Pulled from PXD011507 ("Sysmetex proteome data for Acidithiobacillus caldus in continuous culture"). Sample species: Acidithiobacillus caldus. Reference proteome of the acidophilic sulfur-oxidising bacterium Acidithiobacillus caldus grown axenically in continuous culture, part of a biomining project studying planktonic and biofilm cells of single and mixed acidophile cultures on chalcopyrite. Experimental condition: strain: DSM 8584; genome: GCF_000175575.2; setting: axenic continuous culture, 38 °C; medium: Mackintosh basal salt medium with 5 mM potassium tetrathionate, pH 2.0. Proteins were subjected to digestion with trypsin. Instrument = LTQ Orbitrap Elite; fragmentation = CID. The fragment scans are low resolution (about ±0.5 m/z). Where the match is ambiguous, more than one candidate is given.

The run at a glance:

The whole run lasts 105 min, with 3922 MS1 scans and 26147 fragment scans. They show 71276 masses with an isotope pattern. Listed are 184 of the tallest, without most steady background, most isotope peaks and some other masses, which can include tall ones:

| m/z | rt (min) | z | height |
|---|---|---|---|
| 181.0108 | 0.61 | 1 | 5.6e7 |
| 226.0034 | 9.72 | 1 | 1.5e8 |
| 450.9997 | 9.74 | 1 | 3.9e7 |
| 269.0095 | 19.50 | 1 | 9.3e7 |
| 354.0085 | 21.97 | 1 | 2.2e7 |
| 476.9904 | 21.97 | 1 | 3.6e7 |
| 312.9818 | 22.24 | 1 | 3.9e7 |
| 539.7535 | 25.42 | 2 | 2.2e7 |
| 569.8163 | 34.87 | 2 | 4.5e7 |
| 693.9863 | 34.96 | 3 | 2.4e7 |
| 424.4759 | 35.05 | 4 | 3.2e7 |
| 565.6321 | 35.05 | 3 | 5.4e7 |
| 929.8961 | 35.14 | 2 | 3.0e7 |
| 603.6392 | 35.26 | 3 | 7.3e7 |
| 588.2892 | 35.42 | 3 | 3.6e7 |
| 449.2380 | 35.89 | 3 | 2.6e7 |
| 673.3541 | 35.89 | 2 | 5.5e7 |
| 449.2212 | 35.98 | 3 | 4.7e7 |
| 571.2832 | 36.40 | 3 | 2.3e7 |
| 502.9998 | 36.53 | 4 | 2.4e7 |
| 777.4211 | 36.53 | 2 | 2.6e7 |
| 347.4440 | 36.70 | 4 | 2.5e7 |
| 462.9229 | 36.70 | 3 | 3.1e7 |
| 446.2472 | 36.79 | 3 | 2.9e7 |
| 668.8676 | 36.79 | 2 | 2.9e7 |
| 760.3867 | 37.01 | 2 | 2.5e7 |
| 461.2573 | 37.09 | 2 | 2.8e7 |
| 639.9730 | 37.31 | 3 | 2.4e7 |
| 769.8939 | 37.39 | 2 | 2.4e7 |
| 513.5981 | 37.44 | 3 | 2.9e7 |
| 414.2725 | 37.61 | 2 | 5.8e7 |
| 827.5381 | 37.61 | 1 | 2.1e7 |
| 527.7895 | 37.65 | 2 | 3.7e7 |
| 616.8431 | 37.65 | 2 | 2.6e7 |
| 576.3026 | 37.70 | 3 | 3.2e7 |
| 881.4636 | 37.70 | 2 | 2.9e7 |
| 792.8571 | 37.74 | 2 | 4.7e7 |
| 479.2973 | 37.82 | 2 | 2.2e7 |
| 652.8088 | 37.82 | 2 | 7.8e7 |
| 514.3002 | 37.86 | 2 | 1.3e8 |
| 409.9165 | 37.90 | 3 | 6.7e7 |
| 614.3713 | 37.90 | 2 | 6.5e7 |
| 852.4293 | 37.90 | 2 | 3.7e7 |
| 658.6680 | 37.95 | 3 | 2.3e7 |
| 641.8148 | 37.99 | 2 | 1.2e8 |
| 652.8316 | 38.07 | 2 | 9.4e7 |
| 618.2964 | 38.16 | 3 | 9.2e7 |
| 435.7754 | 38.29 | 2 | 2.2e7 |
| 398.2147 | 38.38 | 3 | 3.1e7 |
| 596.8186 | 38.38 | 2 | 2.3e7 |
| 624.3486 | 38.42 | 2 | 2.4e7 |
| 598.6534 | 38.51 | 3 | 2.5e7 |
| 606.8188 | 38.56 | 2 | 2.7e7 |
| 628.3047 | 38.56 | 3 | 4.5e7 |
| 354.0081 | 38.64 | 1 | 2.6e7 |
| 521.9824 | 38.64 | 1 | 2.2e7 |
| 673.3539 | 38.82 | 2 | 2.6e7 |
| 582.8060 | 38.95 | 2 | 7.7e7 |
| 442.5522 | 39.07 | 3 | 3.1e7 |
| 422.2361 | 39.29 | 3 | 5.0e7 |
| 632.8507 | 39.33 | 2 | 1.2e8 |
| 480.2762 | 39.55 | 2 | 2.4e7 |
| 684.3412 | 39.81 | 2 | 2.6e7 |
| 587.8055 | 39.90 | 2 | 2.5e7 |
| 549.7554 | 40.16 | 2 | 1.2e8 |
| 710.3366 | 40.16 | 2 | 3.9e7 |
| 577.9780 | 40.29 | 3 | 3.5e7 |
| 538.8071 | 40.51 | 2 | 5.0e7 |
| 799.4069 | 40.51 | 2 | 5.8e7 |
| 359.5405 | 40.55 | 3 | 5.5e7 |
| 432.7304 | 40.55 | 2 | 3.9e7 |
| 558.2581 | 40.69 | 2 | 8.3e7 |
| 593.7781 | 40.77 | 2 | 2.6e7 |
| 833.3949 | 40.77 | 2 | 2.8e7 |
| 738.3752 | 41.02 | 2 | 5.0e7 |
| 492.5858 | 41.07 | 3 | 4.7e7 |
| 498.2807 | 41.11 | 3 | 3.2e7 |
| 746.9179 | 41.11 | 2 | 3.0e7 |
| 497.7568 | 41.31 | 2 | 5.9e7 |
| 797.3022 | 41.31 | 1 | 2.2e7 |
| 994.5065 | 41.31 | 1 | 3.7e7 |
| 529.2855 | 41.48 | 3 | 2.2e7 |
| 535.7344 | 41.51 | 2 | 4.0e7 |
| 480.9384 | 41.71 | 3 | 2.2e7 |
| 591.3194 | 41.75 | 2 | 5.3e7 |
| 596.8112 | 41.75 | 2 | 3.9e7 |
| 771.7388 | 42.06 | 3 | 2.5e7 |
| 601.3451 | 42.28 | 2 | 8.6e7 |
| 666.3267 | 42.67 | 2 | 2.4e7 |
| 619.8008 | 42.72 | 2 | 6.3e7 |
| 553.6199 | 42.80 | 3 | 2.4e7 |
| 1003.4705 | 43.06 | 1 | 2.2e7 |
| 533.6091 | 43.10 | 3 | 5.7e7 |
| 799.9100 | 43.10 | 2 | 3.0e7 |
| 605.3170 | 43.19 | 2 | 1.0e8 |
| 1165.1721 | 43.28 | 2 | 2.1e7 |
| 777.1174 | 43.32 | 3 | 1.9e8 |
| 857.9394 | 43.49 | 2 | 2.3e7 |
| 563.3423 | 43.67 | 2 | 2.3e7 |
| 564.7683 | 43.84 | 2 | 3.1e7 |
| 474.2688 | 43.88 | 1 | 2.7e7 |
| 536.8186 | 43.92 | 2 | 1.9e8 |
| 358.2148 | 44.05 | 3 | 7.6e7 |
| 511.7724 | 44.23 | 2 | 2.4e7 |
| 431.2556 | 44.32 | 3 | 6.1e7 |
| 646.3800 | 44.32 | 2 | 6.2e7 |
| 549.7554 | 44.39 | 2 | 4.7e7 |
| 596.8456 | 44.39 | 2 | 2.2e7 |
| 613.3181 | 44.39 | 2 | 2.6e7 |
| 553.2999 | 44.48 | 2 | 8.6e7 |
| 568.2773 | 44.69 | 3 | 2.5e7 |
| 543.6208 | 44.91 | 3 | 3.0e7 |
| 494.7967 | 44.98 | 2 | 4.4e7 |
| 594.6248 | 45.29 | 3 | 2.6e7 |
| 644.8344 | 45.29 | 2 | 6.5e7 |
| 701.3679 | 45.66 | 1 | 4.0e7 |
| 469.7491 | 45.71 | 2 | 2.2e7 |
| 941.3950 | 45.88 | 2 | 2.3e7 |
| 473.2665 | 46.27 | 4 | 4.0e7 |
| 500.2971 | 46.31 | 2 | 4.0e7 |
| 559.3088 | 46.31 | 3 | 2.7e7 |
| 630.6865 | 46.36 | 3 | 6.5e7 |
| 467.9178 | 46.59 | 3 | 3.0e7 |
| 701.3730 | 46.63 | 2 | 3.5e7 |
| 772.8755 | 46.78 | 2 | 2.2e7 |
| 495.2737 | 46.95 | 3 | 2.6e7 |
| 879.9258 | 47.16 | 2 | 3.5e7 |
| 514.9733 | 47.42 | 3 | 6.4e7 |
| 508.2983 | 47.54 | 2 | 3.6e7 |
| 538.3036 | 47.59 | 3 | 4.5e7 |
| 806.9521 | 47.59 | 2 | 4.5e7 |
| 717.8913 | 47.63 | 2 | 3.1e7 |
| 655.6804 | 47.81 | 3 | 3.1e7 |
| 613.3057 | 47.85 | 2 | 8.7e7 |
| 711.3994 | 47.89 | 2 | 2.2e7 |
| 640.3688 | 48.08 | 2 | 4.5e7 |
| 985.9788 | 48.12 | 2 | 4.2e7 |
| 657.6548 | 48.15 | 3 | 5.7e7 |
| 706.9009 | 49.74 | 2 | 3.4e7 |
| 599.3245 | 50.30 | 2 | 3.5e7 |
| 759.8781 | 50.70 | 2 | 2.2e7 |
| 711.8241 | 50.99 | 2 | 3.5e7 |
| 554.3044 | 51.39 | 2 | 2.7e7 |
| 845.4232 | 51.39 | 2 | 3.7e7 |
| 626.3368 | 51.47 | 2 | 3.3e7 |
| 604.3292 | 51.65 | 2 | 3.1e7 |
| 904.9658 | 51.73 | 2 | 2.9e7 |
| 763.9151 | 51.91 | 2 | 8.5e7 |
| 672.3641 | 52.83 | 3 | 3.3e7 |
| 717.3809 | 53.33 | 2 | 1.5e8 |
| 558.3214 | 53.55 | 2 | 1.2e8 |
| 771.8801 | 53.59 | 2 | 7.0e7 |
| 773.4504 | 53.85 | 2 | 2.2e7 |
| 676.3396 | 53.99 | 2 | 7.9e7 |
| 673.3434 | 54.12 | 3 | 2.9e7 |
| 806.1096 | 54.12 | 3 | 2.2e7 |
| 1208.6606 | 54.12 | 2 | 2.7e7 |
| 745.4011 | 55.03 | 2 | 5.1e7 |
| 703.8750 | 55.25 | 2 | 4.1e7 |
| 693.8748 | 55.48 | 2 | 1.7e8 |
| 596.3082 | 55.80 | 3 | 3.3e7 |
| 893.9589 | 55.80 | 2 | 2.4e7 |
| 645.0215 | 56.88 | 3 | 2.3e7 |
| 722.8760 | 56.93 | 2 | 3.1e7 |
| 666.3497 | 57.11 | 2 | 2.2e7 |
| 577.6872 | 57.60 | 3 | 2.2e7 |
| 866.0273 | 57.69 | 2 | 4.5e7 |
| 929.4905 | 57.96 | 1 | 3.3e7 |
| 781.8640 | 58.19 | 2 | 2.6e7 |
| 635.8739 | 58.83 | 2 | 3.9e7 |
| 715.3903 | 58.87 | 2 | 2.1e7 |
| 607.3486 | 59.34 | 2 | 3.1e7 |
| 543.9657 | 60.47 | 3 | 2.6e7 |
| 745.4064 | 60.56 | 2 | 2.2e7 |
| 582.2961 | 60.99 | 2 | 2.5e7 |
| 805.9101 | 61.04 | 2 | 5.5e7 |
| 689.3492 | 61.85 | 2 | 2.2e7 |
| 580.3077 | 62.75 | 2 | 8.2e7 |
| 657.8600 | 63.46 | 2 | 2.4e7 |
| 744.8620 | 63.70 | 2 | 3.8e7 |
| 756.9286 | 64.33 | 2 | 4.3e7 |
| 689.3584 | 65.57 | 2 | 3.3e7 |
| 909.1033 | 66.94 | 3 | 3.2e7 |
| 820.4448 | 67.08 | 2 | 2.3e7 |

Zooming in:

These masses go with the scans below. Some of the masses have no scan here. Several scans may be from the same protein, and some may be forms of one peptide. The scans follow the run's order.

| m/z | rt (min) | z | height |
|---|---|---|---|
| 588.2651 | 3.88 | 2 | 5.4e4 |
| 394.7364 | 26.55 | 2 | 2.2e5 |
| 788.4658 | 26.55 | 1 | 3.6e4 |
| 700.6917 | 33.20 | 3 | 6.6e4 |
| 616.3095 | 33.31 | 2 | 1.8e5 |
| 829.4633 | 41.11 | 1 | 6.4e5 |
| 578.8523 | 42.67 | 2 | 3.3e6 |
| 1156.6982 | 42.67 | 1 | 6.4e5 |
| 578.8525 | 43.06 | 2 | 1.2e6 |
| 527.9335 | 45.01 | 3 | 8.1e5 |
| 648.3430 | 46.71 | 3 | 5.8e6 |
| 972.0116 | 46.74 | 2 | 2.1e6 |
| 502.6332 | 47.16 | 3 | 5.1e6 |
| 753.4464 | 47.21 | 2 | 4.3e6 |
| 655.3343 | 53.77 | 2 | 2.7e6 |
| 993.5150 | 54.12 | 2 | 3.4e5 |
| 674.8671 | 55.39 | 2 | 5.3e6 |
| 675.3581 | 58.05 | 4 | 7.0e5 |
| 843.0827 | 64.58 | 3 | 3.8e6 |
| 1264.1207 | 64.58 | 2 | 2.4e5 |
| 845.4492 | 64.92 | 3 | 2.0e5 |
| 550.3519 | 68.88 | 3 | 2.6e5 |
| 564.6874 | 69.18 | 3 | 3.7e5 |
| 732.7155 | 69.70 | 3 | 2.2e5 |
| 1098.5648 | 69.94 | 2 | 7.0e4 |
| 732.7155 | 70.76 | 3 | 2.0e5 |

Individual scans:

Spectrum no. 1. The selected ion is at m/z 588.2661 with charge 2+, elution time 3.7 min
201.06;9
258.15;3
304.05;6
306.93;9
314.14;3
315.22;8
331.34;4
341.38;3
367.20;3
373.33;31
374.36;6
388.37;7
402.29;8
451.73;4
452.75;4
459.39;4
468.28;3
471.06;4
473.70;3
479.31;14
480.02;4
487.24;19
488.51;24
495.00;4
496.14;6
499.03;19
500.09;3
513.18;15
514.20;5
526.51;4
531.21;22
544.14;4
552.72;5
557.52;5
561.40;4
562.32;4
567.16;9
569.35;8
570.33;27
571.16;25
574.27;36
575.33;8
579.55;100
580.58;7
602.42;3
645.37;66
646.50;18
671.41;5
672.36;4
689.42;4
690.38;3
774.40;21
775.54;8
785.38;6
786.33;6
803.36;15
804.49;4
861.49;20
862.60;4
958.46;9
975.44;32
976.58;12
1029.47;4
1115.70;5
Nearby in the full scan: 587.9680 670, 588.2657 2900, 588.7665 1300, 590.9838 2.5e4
Fragment ions: 201.06 [b2] | 258.15 [y2-H2O] | 315.22 [b3] | 373.33 [y3] | 374.36 [y3 iso1] | 402.29 [b4] | 479.31 [y9-H2O++] | 487.24 [y4] | 488.51 [y9++] | 513.18 [b5-H2O] | 531.21 [b5] | 574.27 [y5] | 575.33 [y5 iso1] | 579.55 [parent-H2O++] | 645.37 [y6] | 646.50 [y6 iso1] | 671.41 [b7-H2O] | 689.42 [b7] | 774.40 [y7] | 775.54 [y7 iso1] | 785.38 [b8-H2O] | 803.36 [b8] | 804.49 [b8 iso1] | 861.49 [y8] | 862.60 [y8 iso1] | 958.46 [y9-NH3] | 975.44 [y9] | 976.58 [y9 iso1] | 1029.47 [b10]
Putative peptide: AENSEASNPEK (confidence 0.99)

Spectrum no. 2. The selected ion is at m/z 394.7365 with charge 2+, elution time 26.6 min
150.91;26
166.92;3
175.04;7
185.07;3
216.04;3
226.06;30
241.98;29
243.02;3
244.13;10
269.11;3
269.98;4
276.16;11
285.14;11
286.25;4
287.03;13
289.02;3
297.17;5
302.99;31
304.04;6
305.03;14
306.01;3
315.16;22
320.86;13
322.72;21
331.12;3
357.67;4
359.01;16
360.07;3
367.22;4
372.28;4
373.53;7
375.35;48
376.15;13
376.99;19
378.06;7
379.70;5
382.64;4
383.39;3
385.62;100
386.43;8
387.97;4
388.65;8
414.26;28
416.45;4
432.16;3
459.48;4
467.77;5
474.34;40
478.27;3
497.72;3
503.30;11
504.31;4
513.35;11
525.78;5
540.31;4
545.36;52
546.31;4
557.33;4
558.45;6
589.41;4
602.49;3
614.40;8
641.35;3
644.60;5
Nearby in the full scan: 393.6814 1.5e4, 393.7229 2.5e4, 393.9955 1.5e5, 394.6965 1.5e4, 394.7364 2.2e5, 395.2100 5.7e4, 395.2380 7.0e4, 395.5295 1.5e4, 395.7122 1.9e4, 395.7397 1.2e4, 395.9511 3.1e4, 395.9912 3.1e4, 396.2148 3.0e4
Fragment ions: 175.04 [y1] | 226.06 [b3-H2O] | 244.13 [b3] | 276.16 [y2] | 297.17 [b4-H2O] | 315.16 [b4] | 322.72 [y6++] | 375.35 [y3] | 376.15 [y3 iso1] | 385.62 [parent-H2O++] | 414.26 [b5] | 474.34 [y4] | 513.35 [b6] | 545.36 [y5] | 546.31 [y5 iso1] | 614.40 [b7]
Putative peptide: GSVAVVTR (confidence 0.99)

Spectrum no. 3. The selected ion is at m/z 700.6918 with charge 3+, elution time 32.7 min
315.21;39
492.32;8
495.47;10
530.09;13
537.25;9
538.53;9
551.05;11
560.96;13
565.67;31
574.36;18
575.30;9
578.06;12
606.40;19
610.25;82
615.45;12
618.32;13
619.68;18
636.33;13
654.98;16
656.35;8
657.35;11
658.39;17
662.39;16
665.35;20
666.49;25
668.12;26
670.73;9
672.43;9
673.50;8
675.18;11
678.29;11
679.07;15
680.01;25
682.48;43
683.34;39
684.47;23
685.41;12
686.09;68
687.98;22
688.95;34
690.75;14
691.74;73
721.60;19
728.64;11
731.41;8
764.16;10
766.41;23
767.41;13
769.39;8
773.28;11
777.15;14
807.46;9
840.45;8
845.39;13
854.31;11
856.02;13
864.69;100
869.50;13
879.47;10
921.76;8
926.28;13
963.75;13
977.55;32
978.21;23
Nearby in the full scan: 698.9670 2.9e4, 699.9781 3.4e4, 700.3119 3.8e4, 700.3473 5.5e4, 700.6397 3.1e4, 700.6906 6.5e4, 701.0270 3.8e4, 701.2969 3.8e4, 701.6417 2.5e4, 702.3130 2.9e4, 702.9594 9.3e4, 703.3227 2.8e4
Fragment ions: 574.36 [y5] | 666.49 [y12++] | 672.43 [b6] | 728.64 [b13++] | 764.16 [b14++] | 769.39 [b7] | 807.46 [b15++] | 864.69 [b16++] | 977.55 [b18++]
Putative peptide: TMIAVRPRAENSEASNPEK (confidence 0.90)

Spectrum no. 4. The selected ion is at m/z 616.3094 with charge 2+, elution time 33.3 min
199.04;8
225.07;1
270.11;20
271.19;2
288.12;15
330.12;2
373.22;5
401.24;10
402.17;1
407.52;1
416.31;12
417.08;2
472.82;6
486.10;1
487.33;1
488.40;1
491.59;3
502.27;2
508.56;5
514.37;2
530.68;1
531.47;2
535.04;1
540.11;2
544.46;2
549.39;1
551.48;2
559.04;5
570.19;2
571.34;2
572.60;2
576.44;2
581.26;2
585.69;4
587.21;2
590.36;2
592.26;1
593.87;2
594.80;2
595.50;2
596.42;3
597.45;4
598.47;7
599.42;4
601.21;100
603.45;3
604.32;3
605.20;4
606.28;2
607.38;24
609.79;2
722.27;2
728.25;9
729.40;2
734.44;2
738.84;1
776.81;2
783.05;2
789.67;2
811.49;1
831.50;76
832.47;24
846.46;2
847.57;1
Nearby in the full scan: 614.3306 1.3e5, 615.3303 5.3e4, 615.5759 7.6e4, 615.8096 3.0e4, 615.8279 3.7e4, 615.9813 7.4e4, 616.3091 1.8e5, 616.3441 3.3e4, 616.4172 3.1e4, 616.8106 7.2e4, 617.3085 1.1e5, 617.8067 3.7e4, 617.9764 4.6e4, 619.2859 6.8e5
Fragment ions: 199.04 [b2-H2O] | 270.11 [b3-H2O] | 288.12 [b3] | 373.22 [a4] | 401.24 [b4] | 402.17 [b4 iso1] | 416.31 [y7++] | 472.82 [y8++] | 508.56 [y9++] | 559.04 [y10++] | 576.44 [y4] | 607.38 [parent-H2O++] | 734.44 [y6] | 831.50 [y7] | 832.47 [y7 iso1]
Putative peptide: DTAIPSAYTHR (confidence 0.95)

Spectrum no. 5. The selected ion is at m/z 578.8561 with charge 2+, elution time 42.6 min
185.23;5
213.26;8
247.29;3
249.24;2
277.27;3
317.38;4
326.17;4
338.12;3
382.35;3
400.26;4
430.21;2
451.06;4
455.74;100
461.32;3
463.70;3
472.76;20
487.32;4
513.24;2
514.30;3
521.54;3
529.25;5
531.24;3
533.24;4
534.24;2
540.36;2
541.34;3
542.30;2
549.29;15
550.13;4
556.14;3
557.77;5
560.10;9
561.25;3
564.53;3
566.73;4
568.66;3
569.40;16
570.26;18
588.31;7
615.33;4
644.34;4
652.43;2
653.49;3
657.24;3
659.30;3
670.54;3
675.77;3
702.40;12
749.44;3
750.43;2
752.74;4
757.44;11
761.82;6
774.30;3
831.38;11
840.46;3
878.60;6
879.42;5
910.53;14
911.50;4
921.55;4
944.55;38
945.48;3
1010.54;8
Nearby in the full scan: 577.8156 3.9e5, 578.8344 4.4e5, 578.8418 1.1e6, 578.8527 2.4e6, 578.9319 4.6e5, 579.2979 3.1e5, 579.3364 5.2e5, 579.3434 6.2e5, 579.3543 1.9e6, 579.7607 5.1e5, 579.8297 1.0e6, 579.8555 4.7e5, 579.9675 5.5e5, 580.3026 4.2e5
Fragment ions: 185.23 [a2] | 213.26 [b2] | 317.38 [y3] | 326.17 [b3] | 430.21 [y4] | 472.76 [y9++] | 487.32 [y5] | 615.33 [y6] | 652.43 [b6-H2O] | 670.54 [b6] | 702.40 [y7] | 831.38 [y8] | 840.46 [b8] | 944.55 [y9] | 945.48 [y9 iso1] | 1010.54 [b10]
Putative peptide: VILESQGLAVK (confidence 0.90)

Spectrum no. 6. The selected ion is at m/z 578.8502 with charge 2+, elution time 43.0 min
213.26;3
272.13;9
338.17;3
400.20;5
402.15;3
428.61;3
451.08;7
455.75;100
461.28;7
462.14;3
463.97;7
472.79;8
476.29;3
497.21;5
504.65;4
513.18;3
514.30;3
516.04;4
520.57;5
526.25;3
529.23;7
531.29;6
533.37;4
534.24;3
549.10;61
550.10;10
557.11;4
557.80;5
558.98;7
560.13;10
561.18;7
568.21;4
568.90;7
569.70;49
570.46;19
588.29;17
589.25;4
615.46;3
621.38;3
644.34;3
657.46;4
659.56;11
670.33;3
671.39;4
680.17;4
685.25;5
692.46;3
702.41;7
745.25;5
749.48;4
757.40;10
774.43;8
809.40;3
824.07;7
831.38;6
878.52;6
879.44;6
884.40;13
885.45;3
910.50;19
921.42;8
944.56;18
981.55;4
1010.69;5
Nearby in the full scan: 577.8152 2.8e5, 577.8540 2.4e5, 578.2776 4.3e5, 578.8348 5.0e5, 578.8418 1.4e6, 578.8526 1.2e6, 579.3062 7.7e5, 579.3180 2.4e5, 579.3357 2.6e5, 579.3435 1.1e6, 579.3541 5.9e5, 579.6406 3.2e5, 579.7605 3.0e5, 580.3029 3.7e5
Same precursor as scan 5 and at about the same time. Recurring here: that scan's b2, b6, b10, y6, y7, y8, y9 and y9++.
Fragment ions: 213.26 [b2] | 472.79 [y9++] | 569.70 [parent-H2O++] | 615.46 [y6] | 670.33 [b6] | 702.41 [y7] | 831.38 [y8] | 944.56 [y9] | 1010.69 [b10]
Putative peptide: VILESQGLAVK (confidence 0.95)

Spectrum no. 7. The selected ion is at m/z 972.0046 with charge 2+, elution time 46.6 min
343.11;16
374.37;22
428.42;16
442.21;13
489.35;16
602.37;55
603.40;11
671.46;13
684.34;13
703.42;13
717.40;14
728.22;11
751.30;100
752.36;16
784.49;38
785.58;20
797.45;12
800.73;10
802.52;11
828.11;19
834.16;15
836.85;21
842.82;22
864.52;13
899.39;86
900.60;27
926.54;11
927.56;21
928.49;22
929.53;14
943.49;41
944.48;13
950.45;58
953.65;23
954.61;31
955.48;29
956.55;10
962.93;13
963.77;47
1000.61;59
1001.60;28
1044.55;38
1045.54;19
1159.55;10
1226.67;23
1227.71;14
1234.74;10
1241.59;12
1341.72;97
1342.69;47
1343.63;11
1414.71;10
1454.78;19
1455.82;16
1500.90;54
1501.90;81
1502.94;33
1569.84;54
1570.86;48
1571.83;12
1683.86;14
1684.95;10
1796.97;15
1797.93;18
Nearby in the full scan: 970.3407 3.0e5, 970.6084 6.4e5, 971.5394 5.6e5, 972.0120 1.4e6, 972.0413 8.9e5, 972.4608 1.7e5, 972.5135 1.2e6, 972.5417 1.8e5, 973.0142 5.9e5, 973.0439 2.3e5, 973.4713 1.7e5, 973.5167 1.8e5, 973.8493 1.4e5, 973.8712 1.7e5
Fragment ions: 374.37 [y3] | 489.35 [y4] | 602.37 [y5] | 603.40 [y5 iso1] | 671.46 [b12++] | 717.40 [y6] | 784.49 [b7] | 785.58 [b7 iso1] | 864.52 [y15++] | 899.39 [b8 or b16++] | 926.54 [y8-NH3] | 943.49 [y8] | 944.48 [y8 iso1] | 962.93 [parent-H2O++] | 1000.61 [b9] | 1001.60 [b9 iso1] | 1044.55 [y9] | 1045.54 [y9 iso1] | 1159.55 [y10] | 1226.67 [b11] | 1227.71 [b11 iso1] | 1341.72 [b12] | 1342.69 [b12 iso1] | 1414.71 [y12] | 1454.78 [b13] | 1455.82 [b13 iso1] | 1569.84 [b14] | 1570.86 [b14 iso1] | 1683.86 [b15] | 1684.95 [b15 iso1] | 1796.97 [b16] | 1797.93 [b16 iso1]
Putative peptide: TNSLLVRDTPEDIDNIK (confidence 0.90)

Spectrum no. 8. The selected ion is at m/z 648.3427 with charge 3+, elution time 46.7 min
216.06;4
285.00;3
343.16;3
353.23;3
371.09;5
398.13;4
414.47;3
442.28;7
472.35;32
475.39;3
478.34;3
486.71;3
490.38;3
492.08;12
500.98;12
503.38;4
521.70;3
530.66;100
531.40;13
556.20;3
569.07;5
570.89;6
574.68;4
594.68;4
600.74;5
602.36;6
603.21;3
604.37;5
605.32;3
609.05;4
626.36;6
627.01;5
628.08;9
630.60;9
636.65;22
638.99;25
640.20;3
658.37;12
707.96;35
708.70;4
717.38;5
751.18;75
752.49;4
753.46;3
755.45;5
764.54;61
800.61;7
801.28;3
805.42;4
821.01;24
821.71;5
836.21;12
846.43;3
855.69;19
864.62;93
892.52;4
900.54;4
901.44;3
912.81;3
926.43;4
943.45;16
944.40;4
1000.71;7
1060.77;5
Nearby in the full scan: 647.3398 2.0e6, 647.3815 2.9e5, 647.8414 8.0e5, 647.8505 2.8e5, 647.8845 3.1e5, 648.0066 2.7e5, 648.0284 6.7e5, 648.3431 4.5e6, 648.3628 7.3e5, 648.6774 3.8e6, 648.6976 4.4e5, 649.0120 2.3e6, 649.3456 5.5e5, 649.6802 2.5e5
Same neutral mass as scan 7, at another charge and at about the same time. Shared peaks include that scan's b9, y5, y6, y8 and y15++.
Fragment ions: 216.06 [b2] | 472.35 [y8++] | 500.98 [b9++] | 602.36 [y5] | 603.21 [y5 iso1] | 658.37 [y11++] | 707.96 [y12++] | 717.38 [y6] | 764.54 [y13++] | 821.01 [y14++] | 846.43 [y7] | 855.69 [y15-H2O++] | 864.62 [y15++] | 943.45 [y8] | 944.40 [y8 iso1] | 1000.71 [b9]
Putative peptide: TNSLLVRDTPEDIDNIK (confidence 0.99)

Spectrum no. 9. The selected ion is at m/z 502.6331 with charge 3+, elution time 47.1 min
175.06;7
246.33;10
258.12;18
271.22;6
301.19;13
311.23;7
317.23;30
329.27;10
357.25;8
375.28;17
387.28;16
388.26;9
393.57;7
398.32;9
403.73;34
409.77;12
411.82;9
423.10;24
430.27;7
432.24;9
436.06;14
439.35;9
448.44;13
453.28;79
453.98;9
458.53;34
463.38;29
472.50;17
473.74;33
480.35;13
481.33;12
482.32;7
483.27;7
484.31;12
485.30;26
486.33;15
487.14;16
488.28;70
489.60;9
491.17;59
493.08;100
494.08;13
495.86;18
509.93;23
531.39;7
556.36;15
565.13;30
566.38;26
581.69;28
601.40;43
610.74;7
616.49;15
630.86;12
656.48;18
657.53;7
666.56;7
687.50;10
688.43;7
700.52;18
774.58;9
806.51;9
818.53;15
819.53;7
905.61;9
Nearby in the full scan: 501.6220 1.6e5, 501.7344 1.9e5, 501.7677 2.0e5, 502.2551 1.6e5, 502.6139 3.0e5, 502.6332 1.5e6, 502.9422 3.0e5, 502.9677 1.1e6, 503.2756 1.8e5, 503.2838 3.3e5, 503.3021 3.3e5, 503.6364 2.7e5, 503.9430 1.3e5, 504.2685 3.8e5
Fragment ions: 175.06 [y1] | 246.33 [y2] | 357.25 [a3 or y3-H2O] | 375.28 [y3] | 403.73 [b7++] | 453.28 [b8++] | 463.38 [y8++] | 488.28 [y4] | 509.93 [b9++] | 601.40 [y5] | 666.56 [b12++] | 700.52 [y6] | 806.51 [b7] | 905.61 [b8]
Putative peptide: IDRPVPQVLIEAR (confidence 0.99)

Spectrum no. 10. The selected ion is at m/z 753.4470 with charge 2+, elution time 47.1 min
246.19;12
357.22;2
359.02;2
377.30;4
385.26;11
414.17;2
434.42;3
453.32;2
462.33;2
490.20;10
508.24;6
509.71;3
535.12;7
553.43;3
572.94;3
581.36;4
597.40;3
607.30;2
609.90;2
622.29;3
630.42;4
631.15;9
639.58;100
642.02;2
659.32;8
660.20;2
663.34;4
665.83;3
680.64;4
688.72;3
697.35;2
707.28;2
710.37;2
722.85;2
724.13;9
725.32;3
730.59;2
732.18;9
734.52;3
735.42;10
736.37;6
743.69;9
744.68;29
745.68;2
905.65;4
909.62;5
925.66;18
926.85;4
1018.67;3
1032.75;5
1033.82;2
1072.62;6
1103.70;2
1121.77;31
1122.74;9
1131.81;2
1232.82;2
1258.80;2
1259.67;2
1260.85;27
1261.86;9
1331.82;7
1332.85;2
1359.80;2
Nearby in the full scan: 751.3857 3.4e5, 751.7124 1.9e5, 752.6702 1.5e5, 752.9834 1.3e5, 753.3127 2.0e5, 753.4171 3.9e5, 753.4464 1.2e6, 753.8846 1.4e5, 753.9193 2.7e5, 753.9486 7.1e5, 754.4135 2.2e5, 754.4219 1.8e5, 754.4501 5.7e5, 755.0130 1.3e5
Fragment ions: 246.19 [y2] | 385.26 [b3] | 553.43 [a5] | 581.36 [b5] | 639.58 [y11++] | 744.68 [parent-H2O++] | 905.65 [b8] | 925.66 [y8] | 926.85 [y8 iso1] | 1018.67 [b9] | 1121.77 [y10] | 1122.74 [y10 iso1] | 1131.81 [b10] | 1232.82 [a11] | 1260.85 [b11] | 1261.86 [b11 iso1] | 1331.82 [b12] | 1332.85 [b12 iso1]
Putative peptide: IDRPVPQVLIEAR (confidence 0.99)

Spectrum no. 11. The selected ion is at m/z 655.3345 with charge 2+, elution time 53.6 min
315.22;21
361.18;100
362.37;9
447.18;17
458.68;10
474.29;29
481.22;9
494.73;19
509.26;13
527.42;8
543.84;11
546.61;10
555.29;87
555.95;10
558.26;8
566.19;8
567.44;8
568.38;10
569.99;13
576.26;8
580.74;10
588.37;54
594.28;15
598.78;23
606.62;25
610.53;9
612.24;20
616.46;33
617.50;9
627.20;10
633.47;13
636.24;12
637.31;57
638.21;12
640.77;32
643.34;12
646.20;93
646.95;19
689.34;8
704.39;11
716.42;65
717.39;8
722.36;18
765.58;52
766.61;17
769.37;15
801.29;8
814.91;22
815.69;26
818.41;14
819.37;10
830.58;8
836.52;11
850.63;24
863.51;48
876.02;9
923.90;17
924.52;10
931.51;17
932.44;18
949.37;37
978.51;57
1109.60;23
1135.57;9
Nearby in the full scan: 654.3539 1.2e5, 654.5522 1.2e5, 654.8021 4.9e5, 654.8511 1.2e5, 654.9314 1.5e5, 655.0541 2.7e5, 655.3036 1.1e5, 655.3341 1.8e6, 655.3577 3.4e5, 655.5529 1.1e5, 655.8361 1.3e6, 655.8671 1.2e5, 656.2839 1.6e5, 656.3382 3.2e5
Fragment ions: 361.18 [y3] | 362.37 [y3 iso1] | 447.18 [b4] | 474.29 [y4] | 555.29 [y9++] | 576.26 [b5-H2O] | 588.37 [y5] | 594.28 [b5] | 598.78 [y10++] | 646.20 [parent-H2O++] | 704.39 [b6-H2O] | 716.42 [y6] | 717.39 [y6 iso1] | 722.36 [b6] | 818.41 [b7-H2O] | 836.52 [b7] | 863.51 [y7] | 931.51 [b8-H2O] | 932.44 [b8-NH3] | 949.37 [b8] | 978.51 [y8] | 1109.60 [y9] | 1135.57 [b10]
Putative peptide: LSMDFQNISVR (confidence 0.99)

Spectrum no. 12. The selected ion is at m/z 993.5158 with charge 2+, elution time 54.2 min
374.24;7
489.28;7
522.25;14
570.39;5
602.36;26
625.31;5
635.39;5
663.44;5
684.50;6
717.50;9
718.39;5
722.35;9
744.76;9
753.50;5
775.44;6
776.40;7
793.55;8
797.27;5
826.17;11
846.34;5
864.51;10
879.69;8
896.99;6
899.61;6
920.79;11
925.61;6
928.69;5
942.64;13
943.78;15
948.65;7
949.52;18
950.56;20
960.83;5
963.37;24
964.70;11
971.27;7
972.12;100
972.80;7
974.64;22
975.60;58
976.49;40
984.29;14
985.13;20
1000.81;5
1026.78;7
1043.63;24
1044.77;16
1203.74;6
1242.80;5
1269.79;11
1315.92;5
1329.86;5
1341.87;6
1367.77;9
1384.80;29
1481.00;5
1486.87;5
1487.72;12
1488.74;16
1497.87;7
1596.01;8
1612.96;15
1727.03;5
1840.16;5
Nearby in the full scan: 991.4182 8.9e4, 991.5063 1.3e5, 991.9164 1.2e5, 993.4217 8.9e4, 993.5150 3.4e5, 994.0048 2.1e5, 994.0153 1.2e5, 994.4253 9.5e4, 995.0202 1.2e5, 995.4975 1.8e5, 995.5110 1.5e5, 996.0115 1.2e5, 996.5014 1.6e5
Against scan 8, this peptide measures about 43.01 Da heavier. The peaks in common include scan 8's y5, y6 and y8. Moved by the same mass: scan 8's b9 to 1043.63.
Fragment ions: 374.24 [y3] | 489.28 [y4] | 602.36 [y5] | 717.50 [y6] | 718.39 [y6 iso1] | 920.79 [b16++] | 942.64 [b8] | 943.78 [y8] | 1043.63 [b9] | 1269.79 [b11] | 1315.92 [y11] | 1367.77 [b12-NH3] | 1384.80 [b12] | 1497.87 [b13] | 1596.01 [b14-NH3] | 1612.96 [b14] | 1727.03 [b15] | 1840.16 [b16]
Putative peptide: [Carbamyl]-TNSLLVRDTPEDIDNIK (confidence 0.80)

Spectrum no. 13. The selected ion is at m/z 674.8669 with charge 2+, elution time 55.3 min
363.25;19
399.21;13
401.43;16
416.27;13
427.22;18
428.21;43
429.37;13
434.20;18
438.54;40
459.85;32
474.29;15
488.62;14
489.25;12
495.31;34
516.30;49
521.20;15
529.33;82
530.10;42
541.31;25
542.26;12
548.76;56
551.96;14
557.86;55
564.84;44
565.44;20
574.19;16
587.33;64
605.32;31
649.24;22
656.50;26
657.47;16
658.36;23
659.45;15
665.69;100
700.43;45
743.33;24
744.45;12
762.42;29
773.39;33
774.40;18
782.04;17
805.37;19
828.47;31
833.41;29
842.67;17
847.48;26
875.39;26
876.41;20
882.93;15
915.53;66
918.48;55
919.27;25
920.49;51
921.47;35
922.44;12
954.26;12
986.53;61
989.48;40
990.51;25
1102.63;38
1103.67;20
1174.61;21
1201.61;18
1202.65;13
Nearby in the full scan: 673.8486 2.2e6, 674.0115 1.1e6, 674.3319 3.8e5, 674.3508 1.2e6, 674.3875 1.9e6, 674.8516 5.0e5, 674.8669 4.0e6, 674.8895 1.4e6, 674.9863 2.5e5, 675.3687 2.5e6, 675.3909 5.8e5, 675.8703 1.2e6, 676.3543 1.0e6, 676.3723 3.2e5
Fragment ions: 363.25 [b3] | 416.27 [b4-H2O] | 434.20 [b4] | 516.30 [y4] | 521.20 [b5] | 557.86 [y10++] | 587.33 [y5] | 649.24 [b6] | 665.69 [parent-H2O++] | 700.43 [y6] | 762.42 [b7] | 805.37 [a8] | 828.47 [y7] | 833.41 [b8] | 915.53 [y8] | 986.53 [y9] | 1174.61 [b11]
Putative peptide: YAQASQIADLLR (confidence 0.99)

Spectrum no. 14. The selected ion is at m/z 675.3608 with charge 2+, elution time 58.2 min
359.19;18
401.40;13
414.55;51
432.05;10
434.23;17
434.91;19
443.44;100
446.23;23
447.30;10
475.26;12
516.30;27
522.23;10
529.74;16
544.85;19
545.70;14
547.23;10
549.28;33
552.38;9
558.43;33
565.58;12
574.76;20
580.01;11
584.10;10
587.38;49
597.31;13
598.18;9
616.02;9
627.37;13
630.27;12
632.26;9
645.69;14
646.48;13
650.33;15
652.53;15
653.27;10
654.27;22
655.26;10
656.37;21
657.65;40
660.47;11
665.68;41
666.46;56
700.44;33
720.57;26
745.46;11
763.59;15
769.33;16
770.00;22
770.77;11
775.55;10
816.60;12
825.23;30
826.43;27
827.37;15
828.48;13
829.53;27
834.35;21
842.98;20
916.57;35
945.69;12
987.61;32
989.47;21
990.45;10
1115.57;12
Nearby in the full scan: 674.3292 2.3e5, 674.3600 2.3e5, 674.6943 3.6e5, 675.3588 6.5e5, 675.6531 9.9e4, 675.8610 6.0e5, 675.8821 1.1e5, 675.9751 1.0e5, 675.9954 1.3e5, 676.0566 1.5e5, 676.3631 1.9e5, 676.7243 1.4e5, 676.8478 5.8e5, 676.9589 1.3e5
Relative to scan 13, this peptide measures about 0.99 Da heavier. The peaks in common include that scan's b4, y4, y5 and y6.
Fragment ions: 401.40 [y3] | 434.23 [b4] | 516.30 [y4] | 558.43 [y10++] | 587.38 [y5] | 632.26 [b6-H2O] | 650.33 [b6] | 666.46 [parent-H2O++] | 700.44 [y6] | 745.46 [b7-H2O] | 829.53 [y7] | 834.35 [b8] | 916.57 [y8] | 987.61 [y9] | 1115.57 [y10]
Putative peptide: YAQASQ[Deamidated]IADLLR (confidence 0.90)

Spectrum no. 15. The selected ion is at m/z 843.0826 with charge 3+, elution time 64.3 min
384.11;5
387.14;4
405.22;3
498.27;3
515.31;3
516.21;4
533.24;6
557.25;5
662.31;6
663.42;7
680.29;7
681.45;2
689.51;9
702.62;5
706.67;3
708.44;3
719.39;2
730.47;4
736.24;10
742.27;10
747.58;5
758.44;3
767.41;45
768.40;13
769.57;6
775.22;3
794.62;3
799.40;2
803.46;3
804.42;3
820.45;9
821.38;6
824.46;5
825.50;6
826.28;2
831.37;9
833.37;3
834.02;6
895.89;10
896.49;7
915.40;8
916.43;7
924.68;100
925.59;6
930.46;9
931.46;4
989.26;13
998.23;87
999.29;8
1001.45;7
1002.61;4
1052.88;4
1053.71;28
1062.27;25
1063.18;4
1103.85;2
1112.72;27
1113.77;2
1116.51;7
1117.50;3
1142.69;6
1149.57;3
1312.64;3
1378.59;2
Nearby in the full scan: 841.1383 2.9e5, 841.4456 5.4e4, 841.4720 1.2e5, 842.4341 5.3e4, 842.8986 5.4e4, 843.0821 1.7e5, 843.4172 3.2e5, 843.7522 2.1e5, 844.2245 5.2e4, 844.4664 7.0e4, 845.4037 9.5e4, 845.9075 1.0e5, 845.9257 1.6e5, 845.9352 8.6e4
Fragment ions: 387.14 [b4-H2O] | 405.22 [b4] | 515.31 [b5-H2O] | 516.21 [b5-NH3] | 533.24 [b5] | 557.25 [y5] | 662.31 [b6-H2O] | 680.29 [b6] | 681.45 [b6 iso1] | 719.39 [b7-H2O] | 742.27 [y20+++] | 767.41 [y7] | 768.40 [y7 iso1] | 799.40 [b15++] | 820.45 [b8-H2O] | 895.89 [y16++] | 924.68 [y17++] | 930.46 [y8] | 931.46 [y8 iso1] | 989.26 [y18-H2O++ or y18-NH3++] | 998.23 [y18++] | 1001.45 [y9] | 1002.61 [y9 iso1] | 1053.71 [y19-NH3++] | 1062.27 [y19++] | 1112.72 [y20++] | 1116.51 [y10] | 1149.57 [b11] | 1312.64 [b12] | 1378.59 [y12]
Putative peptide: FGVTQFGTPVDYVDAYPLGHSTR (confidence 0.99)

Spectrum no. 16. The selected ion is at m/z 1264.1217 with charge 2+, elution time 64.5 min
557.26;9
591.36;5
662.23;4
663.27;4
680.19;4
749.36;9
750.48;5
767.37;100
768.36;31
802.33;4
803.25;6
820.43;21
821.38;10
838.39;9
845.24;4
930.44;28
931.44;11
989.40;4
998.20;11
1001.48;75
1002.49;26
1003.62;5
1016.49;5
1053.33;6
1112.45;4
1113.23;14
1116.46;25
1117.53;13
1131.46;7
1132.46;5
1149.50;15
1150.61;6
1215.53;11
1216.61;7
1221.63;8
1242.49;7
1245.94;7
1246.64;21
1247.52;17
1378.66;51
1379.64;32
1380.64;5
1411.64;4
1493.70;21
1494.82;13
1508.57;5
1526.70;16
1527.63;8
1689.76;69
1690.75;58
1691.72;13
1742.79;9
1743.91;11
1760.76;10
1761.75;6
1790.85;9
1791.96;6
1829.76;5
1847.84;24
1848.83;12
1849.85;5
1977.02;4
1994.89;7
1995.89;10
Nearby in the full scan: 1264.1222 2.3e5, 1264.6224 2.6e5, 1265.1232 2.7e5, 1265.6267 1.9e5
Same neutral mass as scan 15, at another charge and at about the same time. The peaks in common include scan 15's y5, y7, y8, y9, y10, y12, y18++ and y20++.
Fragment ions: 557.26 [y5] | 662.23 [b6-H2O] | 680.19 [b6] | 749.36 [y7-H2O] | 750.48 [y7-H2O iso1] | 767.37 [y7] | 768.36 [y7 iso1] | 820.43 [b8-H2O] | 838.39 [b8] | 930.44 [y8] | 931.44 [y8 iso1] | 998.20 [y18++] | 1001.48 [y9] | 1002.49 [y9 iso1] | 1016.49 [b10-H2O] | 1112.45 [y20++] | 1116.46 [y10] | 1117.53 [y10 iso1] | 1131.46 [b11-H2O] | 1149.50 [b11] | 1150.61 [b11 iso1] | 1215.53 [y11] | 1216.61 [y11 iso1] | 1378.66 [y12] | 1379.64 [y12 iso1] | 1411.64 [b13] | 1493.70 [y13] | 1494.82 [y13 iso1] | 1508.57 [b14-H2O] | 1526.70 [b14] | 1527.63 [b14 iso1] | 1689.76 [y15] | 1690.75 [y15 iso1] | 1742.79 [b16-H2O] | 1760.76 [b16] | 1761.75 [b16 iso1] | 1790.85 [y16] | 1791.96 [y16 iso1] | 1847.84 [y17] | 1848.83 [y17 iso1] | 1977.02 [y18-H2O] | 1994.89 [y18] | 1995.89 [y18 iso1]
Putative peptide: FGVTQFGTPVDYVDAYPLGHSTR (confidence 0.99)

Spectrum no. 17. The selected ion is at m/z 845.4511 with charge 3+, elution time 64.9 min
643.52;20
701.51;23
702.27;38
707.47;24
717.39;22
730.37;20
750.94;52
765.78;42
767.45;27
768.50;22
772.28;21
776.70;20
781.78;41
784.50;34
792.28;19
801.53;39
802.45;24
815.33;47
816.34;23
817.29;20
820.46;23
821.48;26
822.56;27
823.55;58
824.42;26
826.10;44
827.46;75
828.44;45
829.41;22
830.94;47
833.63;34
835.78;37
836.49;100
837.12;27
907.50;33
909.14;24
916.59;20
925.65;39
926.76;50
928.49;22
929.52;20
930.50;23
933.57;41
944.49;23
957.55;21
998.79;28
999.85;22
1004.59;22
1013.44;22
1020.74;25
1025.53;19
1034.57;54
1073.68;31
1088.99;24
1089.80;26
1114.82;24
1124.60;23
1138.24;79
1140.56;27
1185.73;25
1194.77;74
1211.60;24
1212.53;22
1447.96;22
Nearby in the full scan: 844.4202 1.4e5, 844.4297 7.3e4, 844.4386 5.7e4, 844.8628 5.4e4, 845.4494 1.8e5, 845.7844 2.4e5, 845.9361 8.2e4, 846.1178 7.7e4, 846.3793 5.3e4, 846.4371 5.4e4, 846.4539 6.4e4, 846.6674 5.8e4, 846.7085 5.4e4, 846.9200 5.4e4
Fragment ions: 717.39 [y13++] | 750.94 [b14++] | 765.78 [y14++] | 801.53 [y15++ or b15++] | 909.14 [b17++] | 916.59 [b8-NH3 or y8-NH3] | 933.57 [y8 or b8] | 1004.59 [b9] | 1034.57 [y9] | 1073.68 [b20++] | 1138.24 [b21++] | 1185.73 [b22-H2O++] | 1194.77 [b22++]
Putative peptide: HIGNILWVAPASQITSQEEAELK (confidence 0.90)

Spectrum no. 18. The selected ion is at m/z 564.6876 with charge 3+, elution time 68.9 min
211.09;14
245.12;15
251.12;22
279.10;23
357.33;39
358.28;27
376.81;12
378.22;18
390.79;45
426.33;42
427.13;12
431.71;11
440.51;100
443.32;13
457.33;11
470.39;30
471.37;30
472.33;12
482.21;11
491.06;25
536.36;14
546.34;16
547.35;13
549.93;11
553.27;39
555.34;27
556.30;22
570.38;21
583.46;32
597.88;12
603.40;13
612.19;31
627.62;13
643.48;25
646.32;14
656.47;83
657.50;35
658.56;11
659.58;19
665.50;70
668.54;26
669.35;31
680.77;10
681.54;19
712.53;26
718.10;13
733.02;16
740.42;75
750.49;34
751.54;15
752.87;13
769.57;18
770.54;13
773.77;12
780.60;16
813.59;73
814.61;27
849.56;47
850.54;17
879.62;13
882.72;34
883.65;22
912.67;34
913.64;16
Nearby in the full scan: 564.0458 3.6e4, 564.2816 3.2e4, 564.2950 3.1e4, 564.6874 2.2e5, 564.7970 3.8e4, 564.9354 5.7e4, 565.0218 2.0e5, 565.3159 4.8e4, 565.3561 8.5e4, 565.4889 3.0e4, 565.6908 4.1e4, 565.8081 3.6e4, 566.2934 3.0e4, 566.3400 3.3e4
Fragment ions: 357.33 [y3] | 390.79 [b6++] | 440.51 [b7++] | 470.39 [y4] | 491.06 [b8++] | 555.34 [b9++] | 570.38 [b4] | 583.46 [y5] | 612.19 [b10++] | 659.58 [b11-H2O++] | 668.54 [b11++] | 712.53 [y6] | 773.77 [b13++] | 780.60 [b6] | 813.59 [y7] | 814.61 [y7 iso1] | 879.62 [b7] | 912.67 [y8] | 913.64 [y8 iso1]
Putative peptide: [Carbamyl]-RKLEPLVTELIPIK (confidence 0.75)

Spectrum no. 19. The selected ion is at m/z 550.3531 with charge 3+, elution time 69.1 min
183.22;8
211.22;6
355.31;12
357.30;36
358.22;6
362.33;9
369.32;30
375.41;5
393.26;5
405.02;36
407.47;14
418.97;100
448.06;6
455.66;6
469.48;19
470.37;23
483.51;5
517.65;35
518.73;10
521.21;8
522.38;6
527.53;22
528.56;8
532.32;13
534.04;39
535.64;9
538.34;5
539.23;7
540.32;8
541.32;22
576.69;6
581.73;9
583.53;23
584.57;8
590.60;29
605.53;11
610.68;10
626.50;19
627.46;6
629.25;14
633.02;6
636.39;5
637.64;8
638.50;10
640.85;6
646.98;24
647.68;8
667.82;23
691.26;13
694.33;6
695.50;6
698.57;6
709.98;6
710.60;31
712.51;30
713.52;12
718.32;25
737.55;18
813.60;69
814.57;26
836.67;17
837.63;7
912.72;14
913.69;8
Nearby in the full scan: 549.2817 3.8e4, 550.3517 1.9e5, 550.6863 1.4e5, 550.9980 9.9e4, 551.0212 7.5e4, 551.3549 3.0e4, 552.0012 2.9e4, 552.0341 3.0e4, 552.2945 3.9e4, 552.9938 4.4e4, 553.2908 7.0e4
Fragment ions: 357.30 [y3] | 358.22 [y3 iso1] | 369.32 [b6++] | 407.47 [y7++] | 418.97 [b7++] | 469.48 [b8++] | 470.37 [y4] | 527.53 [b4] | 528.56 [b4 iso1] | 534.04 [b9++] | 583.53 [y5] | 584.57 [y5 iso1] | 590.60 [b10++] | 626.50 [y11++] | 646.98 [b11++] | 712.51 [y6] | 713.52 [y6 iso1] | 737.55 [b6] | 813.60 [y7] | 814.57 [y7 iso1] | 836.67 [b7] | 837.63 [b7 iso1] | 912.72 [y8] | 913.69 [y8 iso1]
Putative peptide: RKLEPLVTELIPIK (confidence 0.99)

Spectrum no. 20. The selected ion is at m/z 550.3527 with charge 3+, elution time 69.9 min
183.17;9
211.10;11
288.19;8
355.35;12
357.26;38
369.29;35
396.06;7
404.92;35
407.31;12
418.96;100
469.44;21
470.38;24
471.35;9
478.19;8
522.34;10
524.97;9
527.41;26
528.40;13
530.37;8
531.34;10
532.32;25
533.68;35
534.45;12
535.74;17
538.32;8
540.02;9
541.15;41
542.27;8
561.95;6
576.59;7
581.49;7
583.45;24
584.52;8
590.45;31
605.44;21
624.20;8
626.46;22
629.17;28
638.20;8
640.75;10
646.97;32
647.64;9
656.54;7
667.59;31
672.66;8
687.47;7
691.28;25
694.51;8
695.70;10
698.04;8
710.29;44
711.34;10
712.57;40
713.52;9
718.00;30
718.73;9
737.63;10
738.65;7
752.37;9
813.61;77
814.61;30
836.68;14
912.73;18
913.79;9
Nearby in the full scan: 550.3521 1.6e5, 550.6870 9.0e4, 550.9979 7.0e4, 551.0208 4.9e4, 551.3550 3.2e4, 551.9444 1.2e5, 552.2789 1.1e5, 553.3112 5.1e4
Same precursor as scan 19. Shared peaks include scan 19's y3, y4, y5, y6, y7, y7++, y8 and y11++.
Fragment ions: 357.26 [y3] | 369.29 [b6++] | 407.31 [y7++] | 418.96 [b7++] | 469.44 [b8++] | 470.38 [y4] | 471.35 [y4 iso1] | 524.97 [b9-H2O++] | 527.41 [b4] | 533.68 [b9++] | 561.95 [y10++] | 581.49 [b10-H2O++] | 583.45 [y5] | 584.52 [y5 iso1] | 590.45 [b10++] | 626.46 [y11++] | 646.97 [b11++] | 694.51 [y6-H2O] | 695.70 [b12++] | 712.57 [y6] | 713.52 [y6 iso1] | 737.63 [b6] | 752.37 [b13++] | 813.61 [y7] | 814.61 [y7 iso1] | 836.68 [b7] | 912.73 [y8] | 913.79 [y8 iso1]
Putative peptide: RKLEPLVTELIPIK (confidence 0.99)

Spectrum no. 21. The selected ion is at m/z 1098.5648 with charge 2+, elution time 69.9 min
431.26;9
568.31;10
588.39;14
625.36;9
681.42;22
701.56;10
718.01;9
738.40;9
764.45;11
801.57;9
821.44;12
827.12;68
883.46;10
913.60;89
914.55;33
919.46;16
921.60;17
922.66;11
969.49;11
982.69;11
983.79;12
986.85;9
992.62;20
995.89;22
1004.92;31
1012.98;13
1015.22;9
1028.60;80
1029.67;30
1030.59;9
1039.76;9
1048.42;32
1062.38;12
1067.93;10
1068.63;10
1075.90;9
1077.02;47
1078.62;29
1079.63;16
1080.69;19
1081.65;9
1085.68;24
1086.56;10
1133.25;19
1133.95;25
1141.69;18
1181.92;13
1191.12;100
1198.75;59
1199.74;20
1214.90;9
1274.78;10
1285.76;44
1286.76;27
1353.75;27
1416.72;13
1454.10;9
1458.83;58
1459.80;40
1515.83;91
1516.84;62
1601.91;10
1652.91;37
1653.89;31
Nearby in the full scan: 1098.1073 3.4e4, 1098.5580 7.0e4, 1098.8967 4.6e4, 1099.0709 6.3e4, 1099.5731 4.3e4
Fragment ions: 431.26 [b4] | 681.42 [b6 or y11++] | 738.40 [b7] | 764.45 [y6] | 827.12 [y14++] | 883.46 [y15++] | 982.69 [b9] | 992.62 [y17++] | 1068.63 [y9-NH3] | 1085.68 [y9] | 1086.56 [y9 iso1] | 1274.78 [b11] | 1458.83 [y12] | 1459.80 [y12 iso1] | 1515.83 [y13] | 1516.84 [y13 iso1] | 1652.91 [y14] | 1653.89 [y14 iso1]
Putative peptide: LVFAIHGPFEYSAYQLGQR (confidence 0.90)

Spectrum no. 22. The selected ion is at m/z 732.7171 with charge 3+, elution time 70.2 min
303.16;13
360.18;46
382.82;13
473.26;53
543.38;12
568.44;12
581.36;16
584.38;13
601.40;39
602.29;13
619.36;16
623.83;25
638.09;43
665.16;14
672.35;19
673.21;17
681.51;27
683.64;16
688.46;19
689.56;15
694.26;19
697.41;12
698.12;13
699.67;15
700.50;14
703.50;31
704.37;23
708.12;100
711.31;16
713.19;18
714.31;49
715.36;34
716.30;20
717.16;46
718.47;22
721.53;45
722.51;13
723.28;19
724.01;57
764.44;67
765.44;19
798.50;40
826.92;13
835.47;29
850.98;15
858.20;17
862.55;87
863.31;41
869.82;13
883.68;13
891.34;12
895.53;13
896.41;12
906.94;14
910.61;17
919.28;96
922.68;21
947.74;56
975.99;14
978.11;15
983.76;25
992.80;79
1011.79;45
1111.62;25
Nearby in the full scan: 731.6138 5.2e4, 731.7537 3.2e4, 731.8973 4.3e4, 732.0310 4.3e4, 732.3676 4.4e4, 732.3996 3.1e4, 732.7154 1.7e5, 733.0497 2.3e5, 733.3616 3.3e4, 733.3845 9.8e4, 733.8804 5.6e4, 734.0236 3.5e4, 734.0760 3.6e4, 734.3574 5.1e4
Same neutral mass as scan 21, in a different charge state and at about the same time. Shared peaks include scan 21's y6, y14++, y15++ and y17++.
Fragment ions: 303.16 [y2] | 360.18 [y3] | 382.82 [y6++] | 473.26 [y4] | 543.38 [y9++] | 584.38 [y5-NH3] | 601.40 [y5] | 602.29 [y5 iso1] | 638.09 [b11++] | 672.35 [b12-H2O++ or y11-H2O++] | 708.12 [b13-H2O++] | 717.16 [b13++] | 764.44 [y6] | 765.44 [y6 iso1] | 798.50 [b14++] | 826.92 [y14++] | 835.47 [y7 or b8] | 862.55 [b15++] | 883.68 [y15++] | 919.28 [b16++ or y16++] | 947.74 [b17++] | 992.80 [y17++] | 1011.79 [b18++] | 1111.62 [b10]
Putative peptide: LVFAIHGPFEYSAYQLGQR (confidence 0.99)

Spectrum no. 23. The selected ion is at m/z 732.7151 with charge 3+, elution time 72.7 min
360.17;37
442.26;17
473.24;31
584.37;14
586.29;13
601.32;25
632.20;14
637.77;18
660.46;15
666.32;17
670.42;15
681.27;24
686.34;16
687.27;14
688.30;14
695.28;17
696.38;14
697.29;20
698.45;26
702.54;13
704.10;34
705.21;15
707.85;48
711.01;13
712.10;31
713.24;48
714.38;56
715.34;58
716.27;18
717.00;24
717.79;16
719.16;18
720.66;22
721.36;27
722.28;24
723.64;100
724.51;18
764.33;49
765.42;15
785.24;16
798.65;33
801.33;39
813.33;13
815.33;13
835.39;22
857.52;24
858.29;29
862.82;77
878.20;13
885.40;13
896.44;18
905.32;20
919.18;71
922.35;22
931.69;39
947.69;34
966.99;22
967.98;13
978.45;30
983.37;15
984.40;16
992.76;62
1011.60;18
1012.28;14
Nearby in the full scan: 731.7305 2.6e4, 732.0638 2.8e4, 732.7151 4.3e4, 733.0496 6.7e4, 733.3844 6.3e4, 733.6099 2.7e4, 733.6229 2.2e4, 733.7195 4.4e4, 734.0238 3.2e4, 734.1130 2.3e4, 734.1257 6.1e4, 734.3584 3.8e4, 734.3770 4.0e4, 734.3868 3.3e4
Same precursor as scan 22, but 3 min later. The peaks in common include that scan's b14++, b15++, b17++, b18++, y4, y5, y6 and y17++.
Fragment ions: 360.17 [y3 or b3] | 473.24 [y4] | 601.32 [y5] | 637.77 [b11++] | 707.85 [b13-H2O++] | 717.00 [b13++] | 764.33 [y6] | 765.42 [y6 iso1] | 798.65 [b14++] | 835.39 [y7 or b8] | 862.82 [b15++] | 919.18 [y16++ or b16++] | 922.35 [y8] | 947.69 [b17++] | 992.76 [y17++] | 1011.60 [b18++]
Putative peptide: LVFAIHGPFEYSAYQLGQR (confidence 0.99)

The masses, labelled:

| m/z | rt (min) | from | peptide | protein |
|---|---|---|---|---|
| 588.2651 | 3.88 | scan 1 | AENSEASNPEK | Fimbrial protein (A0A1E7YUJ3) |
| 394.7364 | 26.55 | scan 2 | GSVAVVTR | Fimbrial protein (A0A1E7YUJ3) |
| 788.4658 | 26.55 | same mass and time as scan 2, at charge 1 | GSVAVVTR | Fimbrial protein (A0A1E7YUJ3) |
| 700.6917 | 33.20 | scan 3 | TMIAVRPRAENSEASNPEK | Fimbrial protein (A0A1E7YUJ3) |
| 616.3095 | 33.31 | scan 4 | DTAIPSAYTHR | Fimbrial protein (A0A1E7YUJ3) |
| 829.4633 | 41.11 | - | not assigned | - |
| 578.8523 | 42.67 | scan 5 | VILESQGLAVK | Fimbrial protein (A0A1E7YUJ3) |
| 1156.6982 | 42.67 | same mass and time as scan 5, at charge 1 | VILESQGLAVK | Fimbrial protein (A0A1E7YUJ3) |
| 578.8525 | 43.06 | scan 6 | VILESQGLAVK | Fimbrial protein (A0A1E7YUJ3) |
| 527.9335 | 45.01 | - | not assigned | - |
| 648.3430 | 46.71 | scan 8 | TNSLLVRDTPEDIDNIK | Fimbrial protein (A0A1E7YUJ3) |
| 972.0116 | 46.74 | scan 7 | TNSLLVRDTPEDIDNIK | Fimbrial protein (A0A1E7YUJ3) |
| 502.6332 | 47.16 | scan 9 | IDRPVPQVLIEAR | Fimbrial protein (A0A1E7YUJ3) |
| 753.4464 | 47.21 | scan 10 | IDRPVPQVLIEAR | Fimbrial protein (A0A1E7YUJ3) |
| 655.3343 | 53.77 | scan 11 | LSMDFQNISVR | Fimbrial protein (A0A1E7YUJ3) |
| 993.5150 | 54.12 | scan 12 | [Carbamyl]-TNSLLVRDTPEDIDNIK (uncertain) | Fimbrial protein (A0A1E7YUJ3), if the peptide is right |
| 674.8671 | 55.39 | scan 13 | YAQASQIADLLR | Fimbrial protein (A0A1E7YUJ3) |
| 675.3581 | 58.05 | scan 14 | YAQASQ[Deamidated]IADLLR | Fimbrial protein (A0A1E7YUJ3) |
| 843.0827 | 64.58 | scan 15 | FGVTQFGTPVDYVDAYPLGHSTR | Fimbrial protein (A0A1E7YUJ3) |
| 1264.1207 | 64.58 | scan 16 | FGVTQFGTPVDYVDAYPLGHSTR | Fimbrial protein (A0A1E7YUJ3) |
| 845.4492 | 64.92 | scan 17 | HIGNILWVAPASQITSQEEAELK | Fimbrial protein (A0A1E7YUJ3) |
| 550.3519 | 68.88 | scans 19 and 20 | RKLEPLVTELIPIK | Fimbrial protein (A0A1E7YUJ3) |
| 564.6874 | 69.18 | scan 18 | [Carbamyl]-RKLEPLVTELIPIK (uncertain) | Fimbrial protein (A0A1E7YUJ3), if the peptide is right |
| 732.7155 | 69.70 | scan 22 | LVFAIHGPFEYSAYQLGQR | Fimbrial protein (A0A1E7YUJ3) |
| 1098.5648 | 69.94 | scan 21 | LVFAIHGPFEYSAYQLGQR | Fimbrial protein (A0A1E7YUJ3) |
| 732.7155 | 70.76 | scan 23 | LVFAIHGPFEYSAYQLGQR | Fimbrial protein (A0A1E7YUJ3) |

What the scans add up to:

- Scans 1, 2, 3, 4, 5, 6, 7, 8, 9, 10, 11, 13, 14, 15, 16, 17, 19, 20, 21, 22 and 23: 13 peptides of Fimbrial protein (BAE30_09295, A0A1E7YUJ3). These scans cover residues 48-119, 123-133, 172-205, 211-236, 277-301 and 307-319 of its 602 residues. Scans 12 and 18 may belong here too.